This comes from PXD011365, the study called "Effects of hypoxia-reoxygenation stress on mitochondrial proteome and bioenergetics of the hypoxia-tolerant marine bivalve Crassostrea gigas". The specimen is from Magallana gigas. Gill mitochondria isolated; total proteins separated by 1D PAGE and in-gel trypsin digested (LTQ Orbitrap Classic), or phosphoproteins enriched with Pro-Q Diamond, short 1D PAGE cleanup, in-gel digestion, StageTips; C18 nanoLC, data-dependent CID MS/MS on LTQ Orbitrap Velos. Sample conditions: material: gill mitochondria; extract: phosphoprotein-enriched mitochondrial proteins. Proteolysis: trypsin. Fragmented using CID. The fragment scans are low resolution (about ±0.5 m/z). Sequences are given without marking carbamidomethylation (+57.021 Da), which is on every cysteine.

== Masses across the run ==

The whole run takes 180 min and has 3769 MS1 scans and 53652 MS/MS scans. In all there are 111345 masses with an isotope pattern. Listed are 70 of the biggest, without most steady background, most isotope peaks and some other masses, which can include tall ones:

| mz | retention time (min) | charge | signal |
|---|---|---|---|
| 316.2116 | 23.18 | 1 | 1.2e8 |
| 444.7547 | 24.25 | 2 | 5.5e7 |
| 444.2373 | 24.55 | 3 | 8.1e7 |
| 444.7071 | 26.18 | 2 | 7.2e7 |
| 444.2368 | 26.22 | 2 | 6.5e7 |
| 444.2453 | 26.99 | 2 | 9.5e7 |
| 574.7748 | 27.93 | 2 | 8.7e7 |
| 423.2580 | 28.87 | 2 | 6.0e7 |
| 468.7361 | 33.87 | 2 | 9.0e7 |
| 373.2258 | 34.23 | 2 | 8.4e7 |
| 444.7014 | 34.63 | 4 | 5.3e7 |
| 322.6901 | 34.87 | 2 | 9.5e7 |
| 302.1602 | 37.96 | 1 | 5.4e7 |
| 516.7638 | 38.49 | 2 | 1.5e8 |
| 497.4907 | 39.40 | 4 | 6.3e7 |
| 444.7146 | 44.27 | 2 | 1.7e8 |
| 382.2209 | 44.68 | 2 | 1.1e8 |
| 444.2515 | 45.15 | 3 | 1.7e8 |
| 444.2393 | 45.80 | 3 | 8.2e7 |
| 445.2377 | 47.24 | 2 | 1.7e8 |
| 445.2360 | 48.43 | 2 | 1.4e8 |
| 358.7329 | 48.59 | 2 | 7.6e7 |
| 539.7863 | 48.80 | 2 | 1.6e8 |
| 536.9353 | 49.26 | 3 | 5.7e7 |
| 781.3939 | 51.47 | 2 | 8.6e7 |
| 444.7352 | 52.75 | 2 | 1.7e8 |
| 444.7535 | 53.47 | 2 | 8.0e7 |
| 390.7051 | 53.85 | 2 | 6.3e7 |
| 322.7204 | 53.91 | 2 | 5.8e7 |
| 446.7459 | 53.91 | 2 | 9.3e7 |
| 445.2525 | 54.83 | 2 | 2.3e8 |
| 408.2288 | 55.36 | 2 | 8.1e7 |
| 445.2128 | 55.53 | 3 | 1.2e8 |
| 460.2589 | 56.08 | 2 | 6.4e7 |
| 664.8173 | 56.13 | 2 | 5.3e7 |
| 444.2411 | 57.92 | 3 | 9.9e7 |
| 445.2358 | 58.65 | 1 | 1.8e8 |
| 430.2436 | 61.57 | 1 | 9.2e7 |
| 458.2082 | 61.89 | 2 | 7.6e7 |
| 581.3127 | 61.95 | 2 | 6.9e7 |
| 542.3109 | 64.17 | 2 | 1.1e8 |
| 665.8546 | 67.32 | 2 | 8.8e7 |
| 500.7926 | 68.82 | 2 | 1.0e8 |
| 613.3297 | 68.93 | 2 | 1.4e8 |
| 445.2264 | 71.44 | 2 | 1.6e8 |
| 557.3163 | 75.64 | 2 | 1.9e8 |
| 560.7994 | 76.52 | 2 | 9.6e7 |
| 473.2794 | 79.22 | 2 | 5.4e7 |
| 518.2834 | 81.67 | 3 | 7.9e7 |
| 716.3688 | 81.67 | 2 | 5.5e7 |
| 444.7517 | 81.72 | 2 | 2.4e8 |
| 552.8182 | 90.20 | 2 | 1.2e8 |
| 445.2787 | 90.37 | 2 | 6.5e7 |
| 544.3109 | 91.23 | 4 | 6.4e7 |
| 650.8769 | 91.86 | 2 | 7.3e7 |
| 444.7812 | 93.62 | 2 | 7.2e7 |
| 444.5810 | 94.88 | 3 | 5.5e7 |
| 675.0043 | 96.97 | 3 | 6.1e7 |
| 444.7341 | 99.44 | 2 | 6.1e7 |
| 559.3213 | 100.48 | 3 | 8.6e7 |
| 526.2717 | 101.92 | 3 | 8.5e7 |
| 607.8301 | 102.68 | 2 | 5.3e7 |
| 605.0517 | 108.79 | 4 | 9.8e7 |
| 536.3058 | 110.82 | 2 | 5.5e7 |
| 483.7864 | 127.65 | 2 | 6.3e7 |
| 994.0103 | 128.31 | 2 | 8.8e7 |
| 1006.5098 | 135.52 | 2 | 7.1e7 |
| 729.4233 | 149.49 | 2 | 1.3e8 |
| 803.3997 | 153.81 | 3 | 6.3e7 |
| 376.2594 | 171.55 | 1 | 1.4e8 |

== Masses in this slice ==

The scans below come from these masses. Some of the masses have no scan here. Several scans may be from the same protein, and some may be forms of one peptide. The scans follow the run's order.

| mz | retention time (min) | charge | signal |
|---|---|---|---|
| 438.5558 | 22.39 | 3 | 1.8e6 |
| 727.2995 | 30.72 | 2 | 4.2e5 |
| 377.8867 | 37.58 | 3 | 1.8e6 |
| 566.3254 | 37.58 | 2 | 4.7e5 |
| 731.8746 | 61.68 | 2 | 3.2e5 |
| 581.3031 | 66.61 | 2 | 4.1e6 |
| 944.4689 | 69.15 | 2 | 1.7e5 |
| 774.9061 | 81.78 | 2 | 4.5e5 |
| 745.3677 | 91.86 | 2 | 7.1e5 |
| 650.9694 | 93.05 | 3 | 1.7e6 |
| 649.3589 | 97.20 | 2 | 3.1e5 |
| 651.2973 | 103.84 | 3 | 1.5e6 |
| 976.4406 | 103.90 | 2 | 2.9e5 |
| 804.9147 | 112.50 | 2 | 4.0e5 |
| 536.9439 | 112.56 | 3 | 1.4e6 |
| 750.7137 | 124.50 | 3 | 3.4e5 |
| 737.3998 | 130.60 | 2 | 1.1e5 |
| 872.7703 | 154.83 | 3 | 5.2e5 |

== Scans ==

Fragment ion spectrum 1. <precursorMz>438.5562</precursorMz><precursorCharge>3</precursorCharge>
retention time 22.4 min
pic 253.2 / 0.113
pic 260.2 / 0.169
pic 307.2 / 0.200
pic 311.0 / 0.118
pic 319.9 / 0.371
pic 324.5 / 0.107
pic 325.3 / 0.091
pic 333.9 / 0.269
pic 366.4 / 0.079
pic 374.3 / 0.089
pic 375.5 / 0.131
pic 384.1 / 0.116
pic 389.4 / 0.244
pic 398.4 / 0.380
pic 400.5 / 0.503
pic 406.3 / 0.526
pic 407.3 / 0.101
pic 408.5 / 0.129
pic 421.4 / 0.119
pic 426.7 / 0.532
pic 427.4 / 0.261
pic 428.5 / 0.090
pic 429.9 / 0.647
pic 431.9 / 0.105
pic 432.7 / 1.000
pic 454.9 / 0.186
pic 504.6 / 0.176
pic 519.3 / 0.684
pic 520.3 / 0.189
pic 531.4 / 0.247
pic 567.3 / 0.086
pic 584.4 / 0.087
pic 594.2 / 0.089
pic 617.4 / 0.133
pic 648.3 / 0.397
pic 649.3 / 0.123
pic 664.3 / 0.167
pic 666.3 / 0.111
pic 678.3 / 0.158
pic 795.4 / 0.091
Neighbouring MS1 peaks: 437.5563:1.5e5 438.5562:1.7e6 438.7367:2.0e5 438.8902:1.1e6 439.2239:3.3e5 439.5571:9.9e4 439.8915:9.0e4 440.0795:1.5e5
Interpretation: not identified

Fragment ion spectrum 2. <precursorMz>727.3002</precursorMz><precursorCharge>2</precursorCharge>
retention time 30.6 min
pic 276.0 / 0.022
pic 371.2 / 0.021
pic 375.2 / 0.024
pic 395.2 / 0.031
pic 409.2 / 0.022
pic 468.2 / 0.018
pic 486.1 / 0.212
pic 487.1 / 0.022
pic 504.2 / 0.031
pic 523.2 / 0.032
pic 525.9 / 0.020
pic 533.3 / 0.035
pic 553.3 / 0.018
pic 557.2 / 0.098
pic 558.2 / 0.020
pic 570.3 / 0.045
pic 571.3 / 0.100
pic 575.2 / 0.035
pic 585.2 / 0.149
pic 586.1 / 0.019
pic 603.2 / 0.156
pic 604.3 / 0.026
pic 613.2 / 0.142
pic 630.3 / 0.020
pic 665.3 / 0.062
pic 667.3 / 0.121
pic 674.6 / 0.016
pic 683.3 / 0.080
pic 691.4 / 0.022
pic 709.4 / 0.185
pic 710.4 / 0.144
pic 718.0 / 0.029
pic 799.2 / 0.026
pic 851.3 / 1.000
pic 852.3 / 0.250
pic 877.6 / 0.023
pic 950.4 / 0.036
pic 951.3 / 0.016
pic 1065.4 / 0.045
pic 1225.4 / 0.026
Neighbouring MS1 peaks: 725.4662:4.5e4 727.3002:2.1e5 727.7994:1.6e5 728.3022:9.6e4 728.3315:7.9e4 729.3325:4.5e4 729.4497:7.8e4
Interpretation: EVCDVPACSSSDK [almost certain]
Protein: Crumbs-like protein 2 (CGI_10011254, K1RXM6, Magallana gigas)
Explained peaks: 371.2 b3-H2O+, 486.1 b4-H2O+, 504.2 b4+, 523.2 y5+, 533.3 y10++, 575.2 a5+, 585.2 b5-H2O+, 603.2 b5+, 604.3 b5+ 13C, 613.2 y11++, 665.3 y6-H2O+, 683.3 y6+, 851.3 y8+, 852.3 y8+ 13C, 950.4 y9+, 951.3 y9+ 13C, 1065.4 y10+, 1225.4 y11+

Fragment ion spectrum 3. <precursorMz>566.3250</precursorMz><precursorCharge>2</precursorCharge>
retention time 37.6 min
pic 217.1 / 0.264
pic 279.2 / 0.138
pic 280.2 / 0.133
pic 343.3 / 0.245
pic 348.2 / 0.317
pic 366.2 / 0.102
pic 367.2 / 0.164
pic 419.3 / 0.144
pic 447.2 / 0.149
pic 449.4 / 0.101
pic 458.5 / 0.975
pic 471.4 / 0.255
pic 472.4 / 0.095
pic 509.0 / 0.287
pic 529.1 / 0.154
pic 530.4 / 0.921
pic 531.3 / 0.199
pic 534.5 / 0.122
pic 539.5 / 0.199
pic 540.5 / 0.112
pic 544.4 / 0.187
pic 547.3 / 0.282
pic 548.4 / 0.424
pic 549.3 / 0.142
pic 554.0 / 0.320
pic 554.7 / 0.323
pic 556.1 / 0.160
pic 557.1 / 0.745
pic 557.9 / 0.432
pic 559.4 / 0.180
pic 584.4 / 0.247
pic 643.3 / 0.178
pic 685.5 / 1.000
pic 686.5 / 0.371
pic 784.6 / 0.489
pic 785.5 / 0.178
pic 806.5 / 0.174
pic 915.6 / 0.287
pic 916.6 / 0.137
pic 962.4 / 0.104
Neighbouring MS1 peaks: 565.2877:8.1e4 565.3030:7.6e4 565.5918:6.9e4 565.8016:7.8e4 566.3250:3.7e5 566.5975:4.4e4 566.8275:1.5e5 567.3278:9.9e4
Interpretation: SEMVTIKPVK [almost certain]
Protein: Sulfite oxidase (A0A8W8LD52, Magallana gigas)
Explained peaks: 217.1 b2+, 343.3 y3+, 348.2 b3+, 419.3 a4+, 447.2 b4+, 458.5 y8++, 471.4 y4+, 472.4 y4+ 13C, 548.4 b5+, 549.3 b5+ 13C, 557.1 precursor-H2O++, 584.4 y5+, 643.3 b6-H2O+, 685.5 y6+, 686.5 y6+ 13C, 784.6 y7+, 785.5 y7+ 13C, 915.6 y8+, 916.6 y8+ 13C

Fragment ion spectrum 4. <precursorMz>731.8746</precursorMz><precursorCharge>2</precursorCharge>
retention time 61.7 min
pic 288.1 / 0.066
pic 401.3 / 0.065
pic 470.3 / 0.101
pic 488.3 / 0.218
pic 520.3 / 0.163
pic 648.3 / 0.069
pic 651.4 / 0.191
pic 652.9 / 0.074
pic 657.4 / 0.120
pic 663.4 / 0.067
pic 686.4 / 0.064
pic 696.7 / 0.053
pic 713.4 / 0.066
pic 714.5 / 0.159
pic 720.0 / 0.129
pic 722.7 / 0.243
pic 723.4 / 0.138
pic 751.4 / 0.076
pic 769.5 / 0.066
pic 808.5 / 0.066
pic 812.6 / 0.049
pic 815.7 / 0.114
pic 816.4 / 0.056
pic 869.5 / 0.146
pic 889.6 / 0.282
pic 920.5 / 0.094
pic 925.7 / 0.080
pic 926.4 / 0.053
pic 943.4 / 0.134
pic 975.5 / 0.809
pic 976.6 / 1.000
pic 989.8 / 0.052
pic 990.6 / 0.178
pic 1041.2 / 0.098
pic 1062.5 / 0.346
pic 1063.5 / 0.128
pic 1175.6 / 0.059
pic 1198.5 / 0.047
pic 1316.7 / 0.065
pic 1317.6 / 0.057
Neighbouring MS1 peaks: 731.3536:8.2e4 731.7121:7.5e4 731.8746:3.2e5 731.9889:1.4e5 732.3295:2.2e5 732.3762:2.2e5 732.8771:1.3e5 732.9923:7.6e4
Interpretation: SAELSPTEQPLYK [almost certain]
Protein: Sulfite oxidase (A0A8W8LD52, Magallana gigas)
Explained peaks: 288.1 b3+, 401.3 b4+, 470.3 b5-H2O+, 488.3 b5+, 520.3 y4+, 648.3 y5+, 652.9 y11++, 686.4 b7+, 722.7 precursor-H2O++, 926.4 b9-NH3+, 943.4 b9+, 975.5 y8+, 1062.5 y9+, 1063.5 y9+ 13C, 1175.6 y10+, 1316.7 b12+, 1317.6 b12+ 13C

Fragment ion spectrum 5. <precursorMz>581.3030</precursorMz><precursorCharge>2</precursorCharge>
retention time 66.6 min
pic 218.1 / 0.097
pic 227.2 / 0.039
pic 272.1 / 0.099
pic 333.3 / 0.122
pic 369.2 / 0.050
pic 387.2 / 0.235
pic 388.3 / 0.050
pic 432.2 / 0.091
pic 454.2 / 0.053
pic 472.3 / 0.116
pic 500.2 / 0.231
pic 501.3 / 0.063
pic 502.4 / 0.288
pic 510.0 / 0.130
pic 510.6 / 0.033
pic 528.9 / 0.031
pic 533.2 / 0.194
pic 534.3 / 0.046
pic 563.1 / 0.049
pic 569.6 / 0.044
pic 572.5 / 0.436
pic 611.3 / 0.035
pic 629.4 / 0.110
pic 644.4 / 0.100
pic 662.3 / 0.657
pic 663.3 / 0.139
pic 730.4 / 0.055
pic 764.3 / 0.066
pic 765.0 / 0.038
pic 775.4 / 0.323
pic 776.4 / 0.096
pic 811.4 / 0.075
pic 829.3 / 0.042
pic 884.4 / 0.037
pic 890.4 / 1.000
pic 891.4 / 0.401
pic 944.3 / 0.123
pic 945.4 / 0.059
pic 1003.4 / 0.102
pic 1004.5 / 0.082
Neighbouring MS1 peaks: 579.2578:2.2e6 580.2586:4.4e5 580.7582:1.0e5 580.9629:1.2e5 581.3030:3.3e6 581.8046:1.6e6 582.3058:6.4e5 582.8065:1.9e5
Interpretation: TGIDIETVDAK [almost certain]
Protein: Sulfite oxidase (A0A8W8LD52, Magallana gigas)
Explained peaks: 218.1 y2+, 272.1 b3+, 333.3 y3+, 369.2 b4-H2O+, 387.2 b4+, 432.2 y4+, 500.2 b5+, 501.3 b5+ 13C, 502.4 y9++, 533.2 y5+, 534.3 y5+ 13C, 572.5 precursor-H2O++, 611.3 b6-H2O+, 629.4 b6+, 662.3 y6+, 663.3 y6+ 13C, 730.4 b7+, 775.4 y7+, 776.4 y7+ 13C, 811.4 b8-H2O+, 829.3 b8+, 890.4 y8+, 891.4 y8+ 13C, 944.3 b9+, 945.4 b9+ 13C, 1003.4 y9+, 1004.5 y9+ 13C

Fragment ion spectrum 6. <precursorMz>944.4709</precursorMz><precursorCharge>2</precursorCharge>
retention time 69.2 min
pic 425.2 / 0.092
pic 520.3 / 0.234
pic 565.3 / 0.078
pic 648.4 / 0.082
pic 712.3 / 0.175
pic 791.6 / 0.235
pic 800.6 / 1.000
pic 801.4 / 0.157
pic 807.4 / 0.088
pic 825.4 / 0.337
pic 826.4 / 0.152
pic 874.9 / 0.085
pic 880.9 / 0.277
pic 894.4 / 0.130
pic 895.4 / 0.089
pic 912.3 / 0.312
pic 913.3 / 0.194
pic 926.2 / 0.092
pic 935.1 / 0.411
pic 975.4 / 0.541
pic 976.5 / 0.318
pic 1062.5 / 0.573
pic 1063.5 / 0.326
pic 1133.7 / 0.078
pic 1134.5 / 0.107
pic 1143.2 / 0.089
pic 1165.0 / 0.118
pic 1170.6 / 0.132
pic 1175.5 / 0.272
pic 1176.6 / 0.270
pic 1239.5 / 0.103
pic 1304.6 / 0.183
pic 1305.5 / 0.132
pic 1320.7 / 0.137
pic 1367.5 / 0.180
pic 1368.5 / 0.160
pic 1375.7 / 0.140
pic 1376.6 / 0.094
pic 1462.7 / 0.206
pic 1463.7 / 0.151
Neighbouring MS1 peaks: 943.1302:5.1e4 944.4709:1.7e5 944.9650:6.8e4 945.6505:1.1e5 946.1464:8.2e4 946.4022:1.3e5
Interpretation: TWHSAELSPTEQPLYK isolated at M+1 [almost certain]
Protein: Sulfite oxidase (A0A8W8LD52, Magallana gigas)
Explained peaks: 425.2 b3+, 520.3 y4+, 565.3 b5-H2O+, 648.4 y5+, 712.3 b6+, 800.6 y14++, 807.4 b7-H2O+, 825.4 b7+, 826.4 b7+ 13C, 894.4 b8-H2O+, 895.4 b8-H2O+ 13C, 912.3 b8+, 913.3 b8+ 13C, 935.1 precursor-H2O++, 975.4 y8+, 976.5 y8+ 13C, 1062.5 y9+, 1063.5 y9+ 13C, 1175.5 y10+, 1239.5 b11+, 1304.6 y11+, 1305.5 y11+ 13C, 1367.5 b12+, 1368.5 b12+ 13C, 1375.7 y12+, 1376.6 y12+ 13C, 1462.7 y13+, 1463.7 y13+ 13C

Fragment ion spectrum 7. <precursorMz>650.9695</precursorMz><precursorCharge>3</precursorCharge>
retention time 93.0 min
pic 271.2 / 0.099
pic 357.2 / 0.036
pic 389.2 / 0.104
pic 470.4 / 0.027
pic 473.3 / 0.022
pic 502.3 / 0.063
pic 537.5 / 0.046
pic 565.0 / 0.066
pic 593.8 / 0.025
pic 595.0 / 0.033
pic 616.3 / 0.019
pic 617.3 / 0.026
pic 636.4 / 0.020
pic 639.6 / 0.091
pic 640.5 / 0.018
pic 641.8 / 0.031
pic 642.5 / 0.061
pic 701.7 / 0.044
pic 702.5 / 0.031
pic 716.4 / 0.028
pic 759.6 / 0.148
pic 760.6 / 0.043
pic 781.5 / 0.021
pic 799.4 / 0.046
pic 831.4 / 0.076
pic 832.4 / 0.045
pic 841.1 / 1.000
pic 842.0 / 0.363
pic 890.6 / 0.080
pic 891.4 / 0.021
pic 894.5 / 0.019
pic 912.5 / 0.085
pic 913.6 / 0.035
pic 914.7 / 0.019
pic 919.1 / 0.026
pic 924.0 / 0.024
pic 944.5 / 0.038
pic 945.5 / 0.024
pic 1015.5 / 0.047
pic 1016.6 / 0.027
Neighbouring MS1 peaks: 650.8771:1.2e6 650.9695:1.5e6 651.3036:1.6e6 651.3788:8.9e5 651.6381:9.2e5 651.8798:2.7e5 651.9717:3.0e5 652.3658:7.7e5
Interpretation: NGVYDITDYVSNHPGGSR [highly likely]
Protein: Sulfite oxidase (A0A8W8LD52, Magallana gigas)
Explained peaks: 271.2 b3+, 473.3 y5+, 537.5 y10++, 595.0 y11++, 759.6 y14++, 841.1 y15++, 890.6 y16++, 919.1 y17++

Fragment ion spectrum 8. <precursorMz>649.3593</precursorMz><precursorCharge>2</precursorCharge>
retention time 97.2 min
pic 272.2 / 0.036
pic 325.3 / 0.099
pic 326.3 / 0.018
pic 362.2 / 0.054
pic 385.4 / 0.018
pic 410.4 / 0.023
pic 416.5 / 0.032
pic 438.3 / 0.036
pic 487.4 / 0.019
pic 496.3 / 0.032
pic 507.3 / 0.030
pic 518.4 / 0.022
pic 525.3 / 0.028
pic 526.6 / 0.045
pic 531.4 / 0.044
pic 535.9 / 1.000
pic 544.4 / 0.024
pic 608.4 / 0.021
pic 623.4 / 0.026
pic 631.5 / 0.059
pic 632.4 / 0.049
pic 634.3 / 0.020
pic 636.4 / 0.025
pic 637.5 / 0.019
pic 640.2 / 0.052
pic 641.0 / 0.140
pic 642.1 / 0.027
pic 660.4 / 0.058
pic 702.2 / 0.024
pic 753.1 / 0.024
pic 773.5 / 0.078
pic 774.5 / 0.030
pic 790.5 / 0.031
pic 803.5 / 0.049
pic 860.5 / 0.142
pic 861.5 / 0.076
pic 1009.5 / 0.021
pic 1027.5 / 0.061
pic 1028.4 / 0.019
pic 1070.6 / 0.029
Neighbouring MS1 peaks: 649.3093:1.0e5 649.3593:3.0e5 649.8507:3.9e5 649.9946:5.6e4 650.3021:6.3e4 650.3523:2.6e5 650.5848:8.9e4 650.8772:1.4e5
Interpretation: [Gln->pyro-Glu]-QVNLSLEDLKR [almost certain]
Protein: Sulfite oxidase (A0A8W8LD52, Magallana gigas)
Explained peaks: 325.3 b3+, 410.4 a4+, 416.5 y3+, 438.3 b4+, 507.3 b5-H2O+, 525.3 b5+, 531.4 y4+, 544.4 y9++, 660.4 y5+, 773.5 y6+, 774.5 y6+ 13C, 860.5 y7+, 861.5 y7+ 13C, 1070.6 y9-NH3+

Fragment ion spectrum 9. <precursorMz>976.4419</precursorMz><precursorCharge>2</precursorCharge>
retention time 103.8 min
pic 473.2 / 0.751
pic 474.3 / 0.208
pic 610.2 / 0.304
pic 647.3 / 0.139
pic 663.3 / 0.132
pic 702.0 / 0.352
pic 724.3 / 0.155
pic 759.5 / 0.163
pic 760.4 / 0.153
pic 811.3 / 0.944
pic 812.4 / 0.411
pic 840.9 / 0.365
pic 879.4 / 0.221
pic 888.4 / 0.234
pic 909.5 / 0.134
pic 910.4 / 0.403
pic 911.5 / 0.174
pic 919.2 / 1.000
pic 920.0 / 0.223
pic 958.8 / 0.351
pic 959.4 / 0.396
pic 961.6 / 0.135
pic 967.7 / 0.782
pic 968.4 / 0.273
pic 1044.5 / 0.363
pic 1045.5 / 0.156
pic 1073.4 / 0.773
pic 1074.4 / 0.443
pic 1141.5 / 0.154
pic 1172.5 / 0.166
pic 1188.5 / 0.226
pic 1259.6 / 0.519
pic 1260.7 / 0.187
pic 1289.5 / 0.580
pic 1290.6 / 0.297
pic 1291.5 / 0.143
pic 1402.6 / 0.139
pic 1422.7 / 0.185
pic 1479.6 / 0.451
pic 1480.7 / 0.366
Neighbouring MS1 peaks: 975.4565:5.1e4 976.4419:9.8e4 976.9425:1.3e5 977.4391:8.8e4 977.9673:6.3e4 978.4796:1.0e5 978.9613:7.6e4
Against scan 7, this peptide measures about 0.98 Da heavier. The peaks in common include scan 7's y5+, y14++, y15++ and y17++.
Interpretation: N[Deamidated]GVYDITDYVSNHPGGSR [highly likely]
Protein: Sulfite oxidase (A0A8W8LD52, Magallana gigas)
Explained peaks: 473.2 y5+, 474.3 y5+ 13C, 610.2 y6+, 663.3 b6+, 702.0 y13++, 724.3 y7+, 759.5 y14++, 811.3 y8+, 812.4 y8+ 13C, 840.9 y15++, 879.4 b8+, 910.4 y9+, 911.5 y9+ 13C, 919.2 y17++, 967.7 precursor-H2O++, 1073.4 y10+, 1074.4 y10+ 13C, 1141.5 b10+, 1188.5 y11+, 1289.5 y12+, 1290.6 y12+ 13C, 1402.6 y13+, 1479.6 b13+, 1480.7 b13+ 13C

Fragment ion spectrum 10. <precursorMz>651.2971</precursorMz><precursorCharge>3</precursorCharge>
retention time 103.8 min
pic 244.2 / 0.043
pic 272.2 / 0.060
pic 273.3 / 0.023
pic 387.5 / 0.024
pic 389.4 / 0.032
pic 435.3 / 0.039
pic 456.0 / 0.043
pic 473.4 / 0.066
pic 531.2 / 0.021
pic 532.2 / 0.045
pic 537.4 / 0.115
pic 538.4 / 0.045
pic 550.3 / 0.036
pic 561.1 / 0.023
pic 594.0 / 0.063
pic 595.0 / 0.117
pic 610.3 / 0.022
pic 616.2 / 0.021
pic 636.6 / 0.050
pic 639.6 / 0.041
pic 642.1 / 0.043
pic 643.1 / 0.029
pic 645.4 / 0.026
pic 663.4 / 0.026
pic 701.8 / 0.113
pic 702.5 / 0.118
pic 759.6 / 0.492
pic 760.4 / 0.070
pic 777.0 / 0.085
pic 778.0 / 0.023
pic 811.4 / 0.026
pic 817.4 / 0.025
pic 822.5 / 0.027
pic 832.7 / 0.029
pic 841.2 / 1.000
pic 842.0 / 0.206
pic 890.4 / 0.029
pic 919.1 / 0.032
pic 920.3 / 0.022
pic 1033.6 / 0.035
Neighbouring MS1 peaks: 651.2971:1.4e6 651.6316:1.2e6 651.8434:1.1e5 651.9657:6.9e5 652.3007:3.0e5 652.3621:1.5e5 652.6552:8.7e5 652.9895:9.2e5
Same neutral mass as scan 9, in a different charge state and at about the same time. Shared peaks include that scan's b6+, y5+, y6+, y8+, y13++, y14++, y15++ and y17++.
Interpretation: N[Deamidated]GVYDITDYVSNHPGGSR [almost certain]
Protein: Sulfite oxidase (A0A8W8LD52, Magallana gigas)
Explained peaks: 272.2 b3+, 435.3 b4+, 456.0 y9++, 473.4 y5+, 537.4 y10++, 550.3 b5+, 595.0 y11++, 610.3 y6+, 663.4 b6+, 701.8 y13++, 759.6 y14++, 811.4 y8+, 817.4 b15++, 841.2 y15++, 890.4 y16++, 919.1 y17++

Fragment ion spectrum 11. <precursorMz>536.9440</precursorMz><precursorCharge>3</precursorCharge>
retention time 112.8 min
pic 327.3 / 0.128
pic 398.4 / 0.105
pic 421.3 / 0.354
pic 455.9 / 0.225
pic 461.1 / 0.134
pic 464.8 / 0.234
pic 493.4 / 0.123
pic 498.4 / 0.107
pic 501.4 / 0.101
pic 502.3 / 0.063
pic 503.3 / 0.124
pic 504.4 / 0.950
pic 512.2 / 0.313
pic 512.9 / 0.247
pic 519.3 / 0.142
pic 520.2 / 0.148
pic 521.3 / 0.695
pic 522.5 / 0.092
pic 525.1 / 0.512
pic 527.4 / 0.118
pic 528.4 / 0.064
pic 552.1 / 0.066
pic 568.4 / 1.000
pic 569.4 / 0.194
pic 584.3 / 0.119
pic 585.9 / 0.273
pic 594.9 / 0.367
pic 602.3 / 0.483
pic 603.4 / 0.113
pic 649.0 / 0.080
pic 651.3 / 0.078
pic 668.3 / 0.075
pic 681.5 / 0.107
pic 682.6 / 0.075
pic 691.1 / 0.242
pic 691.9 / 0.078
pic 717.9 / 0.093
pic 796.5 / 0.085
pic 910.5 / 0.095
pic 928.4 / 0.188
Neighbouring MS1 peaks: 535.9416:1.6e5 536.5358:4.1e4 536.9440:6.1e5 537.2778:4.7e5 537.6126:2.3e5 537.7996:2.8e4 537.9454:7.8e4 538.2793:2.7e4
Interpretation: HSYLTPNDLFFVR [almost certain]
Protein: Sulfite oxidase (A0A8W8LD52, Magallana gigas)
Explained peaks: 421.3 y3+, 455.9 y7++ or b8-H2O++, 464.8 b8++, 501.4 b4+, 504.4 y8++, 512.2 b9-H2O++, 521.3 b9++, 568.4 y4+, 569.4 y4+ 13C, 584.3 b5-H2O+, 585.9 b10-H2O++, 594.9 b10++, 602.3 b5+, 603.4 b5+ 13C, 668.3 b11++, 681.5 y5+, 717.9 b12++, 796.5 y6+, 910.5 y7+, 928.4 b8+

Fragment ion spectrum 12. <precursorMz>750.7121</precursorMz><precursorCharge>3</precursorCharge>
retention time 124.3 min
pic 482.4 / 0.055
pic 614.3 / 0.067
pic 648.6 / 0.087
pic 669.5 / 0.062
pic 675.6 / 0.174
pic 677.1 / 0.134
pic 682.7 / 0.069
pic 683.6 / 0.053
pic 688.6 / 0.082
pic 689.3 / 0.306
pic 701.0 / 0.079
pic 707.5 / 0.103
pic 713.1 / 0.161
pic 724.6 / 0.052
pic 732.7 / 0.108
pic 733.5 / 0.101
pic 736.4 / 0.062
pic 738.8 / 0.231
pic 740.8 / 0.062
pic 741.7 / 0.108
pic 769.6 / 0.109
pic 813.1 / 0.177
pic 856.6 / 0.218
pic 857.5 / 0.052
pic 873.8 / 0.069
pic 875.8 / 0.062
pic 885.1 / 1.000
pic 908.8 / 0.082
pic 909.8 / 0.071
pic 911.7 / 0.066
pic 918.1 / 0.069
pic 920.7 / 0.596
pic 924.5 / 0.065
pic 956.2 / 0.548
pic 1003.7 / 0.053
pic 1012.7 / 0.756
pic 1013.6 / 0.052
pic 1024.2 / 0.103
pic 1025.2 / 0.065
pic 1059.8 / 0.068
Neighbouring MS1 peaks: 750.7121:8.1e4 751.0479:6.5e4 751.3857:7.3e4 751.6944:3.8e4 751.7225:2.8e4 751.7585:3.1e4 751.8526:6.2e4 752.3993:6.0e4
Interpretation: ILLAAGSSIEPYWEMYAAHK [highly likely]
Protein: Sulfite oxidase (A0A8W8LD52, Magallana gigas)
Explained peaks: 482.4 b5+, 648.6 y10++, 675.6 y18+++, 713.1 y11++ or y19+++, 769.6 y12++, 813.1 y13++, 856.6 y14++, 885.1 y15++, 920.7 y16++, 956.2 y17++, 1012.7 y18++

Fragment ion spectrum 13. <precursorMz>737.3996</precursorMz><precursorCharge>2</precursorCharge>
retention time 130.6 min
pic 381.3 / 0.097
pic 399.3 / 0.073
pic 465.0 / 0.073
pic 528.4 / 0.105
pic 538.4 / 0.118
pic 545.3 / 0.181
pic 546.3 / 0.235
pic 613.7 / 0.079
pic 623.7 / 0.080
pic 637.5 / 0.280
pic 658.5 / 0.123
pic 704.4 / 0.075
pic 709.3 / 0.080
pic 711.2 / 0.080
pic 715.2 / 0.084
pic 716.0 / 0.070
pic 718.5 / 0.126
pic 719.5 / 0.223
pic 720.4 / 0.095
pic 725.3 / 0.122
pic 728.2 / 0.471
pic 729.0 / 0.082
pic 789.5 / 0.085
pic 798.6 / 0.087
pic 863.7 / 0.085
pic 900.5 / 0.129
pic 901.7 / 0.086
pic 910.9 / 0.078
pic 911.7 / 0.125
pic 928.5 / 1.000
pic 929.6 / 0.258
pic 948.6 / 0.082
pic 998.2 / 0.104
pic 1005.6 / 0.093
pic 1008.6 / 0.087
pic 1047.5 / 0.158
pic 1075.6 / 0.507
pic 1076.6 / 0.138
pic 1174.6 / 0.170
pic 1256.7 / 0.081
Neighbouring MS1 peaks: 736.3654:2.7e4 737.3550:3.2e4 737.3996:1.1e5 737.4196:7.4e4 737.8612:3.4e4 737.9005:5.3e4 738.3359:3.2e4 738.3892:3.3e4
Interpretation: EAVVFPIEVDLSR [highly likely]
Protein: PRKCA-binding protein (A0A8W8HN51, Magallana gigas)
Explained peaks: 381.3 b4-H2O+, 399.3 b4+, 465.0 y8++, 528.4 b5-H2O+, 538.4 y9++, 546.3 b5+, 637.5 y11++, 718.5 y6+, 728.2 precursor-H2O++, 928.5 y8+, 929.6 y8+ 13C, 1075.6 y9+, 1076.6 y9+ 13C, 1174.6 y10+, 1256.7 y11-NH3+

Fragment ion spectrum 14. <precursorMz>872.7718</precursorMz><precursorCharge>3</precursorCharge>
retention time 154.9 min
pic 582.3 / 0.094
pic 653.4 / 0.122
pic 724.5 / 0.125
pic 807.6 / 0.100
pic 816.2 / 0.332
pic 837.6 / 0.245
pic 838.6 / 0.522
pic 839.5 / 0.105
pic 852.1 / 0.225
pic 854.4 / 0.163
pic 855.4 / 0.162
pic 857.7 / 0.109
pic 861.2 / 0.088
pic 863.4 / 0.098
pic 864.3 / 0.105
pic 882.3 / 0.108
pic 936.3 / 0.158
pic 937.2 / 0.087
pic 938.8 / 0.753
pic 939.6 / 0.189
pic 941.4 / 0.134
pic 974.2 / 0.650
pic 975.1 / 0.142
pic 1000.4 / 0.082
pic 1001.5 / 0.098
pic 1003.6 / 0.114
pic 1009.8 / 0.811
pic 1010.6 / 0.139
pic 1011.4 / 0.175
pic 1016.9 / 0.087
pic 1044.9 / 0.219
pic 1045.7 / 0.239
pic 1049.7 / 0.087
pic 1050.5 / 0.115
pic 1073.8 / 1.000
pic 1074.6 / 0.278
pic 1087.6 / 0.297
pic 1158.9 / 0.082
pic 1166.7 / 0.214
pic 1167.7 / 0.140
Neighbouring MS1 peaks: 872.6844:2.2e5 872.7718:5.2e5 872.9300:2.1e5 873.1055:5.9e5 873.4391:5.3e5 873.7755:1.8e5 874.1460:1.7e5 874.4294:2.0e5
Interpretation: GLNWGAAAISNASWAGACLDDVLKR [highly likely]
Protein: Sulfite oxidase (A0A8W8LD52, Magallana gigas)
Explained peaks: 653.4 b7-NH3+, 816.2 y23+++, 838.6 y15++, 854.4 b9+, 882.3 y16++, 938.8 y17++, 941.4 b10+, 974.2 y18++, 1009.8 y19++, 1044.9 y20++, 1073.8 y21++, 1166.7 y22++

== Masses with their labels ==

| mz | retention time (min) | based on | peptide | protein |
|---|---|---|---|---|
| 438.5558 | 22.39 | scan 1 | unassigned | - |
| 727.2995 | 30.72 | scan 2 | EVCDVPACSSSDK | Crumbs-like protein 2 (K1RXM6) |
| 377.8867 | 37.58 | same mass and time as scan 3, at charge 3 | SEMVTIKPVK | Sulfite oxidase (A0A8W8LD52) |
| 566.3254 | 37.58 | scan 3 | SEMVTIKPVK | Sulfite oxidase (A0A8W8LD52) |
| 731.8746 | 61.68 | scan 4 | SAELSPTEQPLYK | Sulfite oxidase (A0A8W8LD52) |
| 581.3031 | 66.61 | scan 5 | TGIDIETVDAK | Sulfite oxidase (A0A8W8LD52) |
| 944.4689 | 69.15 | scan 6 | TWHSAELSPTEQPLYK isolated at M+1 | Sulfite oxidase (A0A8W8LD52) |
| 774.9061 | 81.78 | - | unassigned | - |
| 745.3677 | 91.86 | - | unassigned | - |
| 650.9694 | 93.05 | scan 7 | NGVYDITDYVSNHPGGSR | Sulfite oxidase (A0A8W8LD52) |
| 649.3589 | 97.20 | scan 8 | [Gln->pyro-Glu]-QVNLSLEDLKR | Sulfite oxidase (A0A8W8LD52) |
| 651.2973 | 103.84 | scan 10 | N[Deamidated]GVYDITDYVSNHPGGSR | Sulfite oxidase (A0A8W8LD52) |
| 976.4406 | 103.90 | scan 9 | N[Deamidated]GVYDITDYVSNHPGGSR | Sulfite oxidase (A0A8W8LD52) |
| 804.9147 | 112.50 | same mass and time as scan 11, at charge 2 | HSYLTPNDLFFVR | Sulfite oxidase (A0A8W8LD52) |
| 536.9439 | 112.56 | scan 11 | HSYLTPNDLFFVR | Sulfite oxidase (A0A8W8LD52) |
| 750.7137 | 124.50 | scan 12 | ILLAAGSSIEPYWEMYAAHK | Sulfite oxidase (A0A8W8LD52) |
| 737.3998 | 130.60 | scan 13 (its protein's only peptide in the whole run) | EAVVFPIEVDLSR | PRKCA-binding protein (A0A8W8HN51) (rests on one peptide) |
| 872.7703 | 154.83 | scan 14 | GLNWGAAAISNASWAGACLDDVLKR | Sulfite oxidase (A0A8W8LD52) |

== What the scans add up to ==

- Scans 3, 4, 5, 6, 7, 8, 9, 10, 11, 12 and 14: 9 peptides of Sulfite oxidase (A0A8W8LD52, Magallana gigas). These scans cover residues 137-174, 234-246, 271-281, 300-345 and 501-516 of its 579 residues.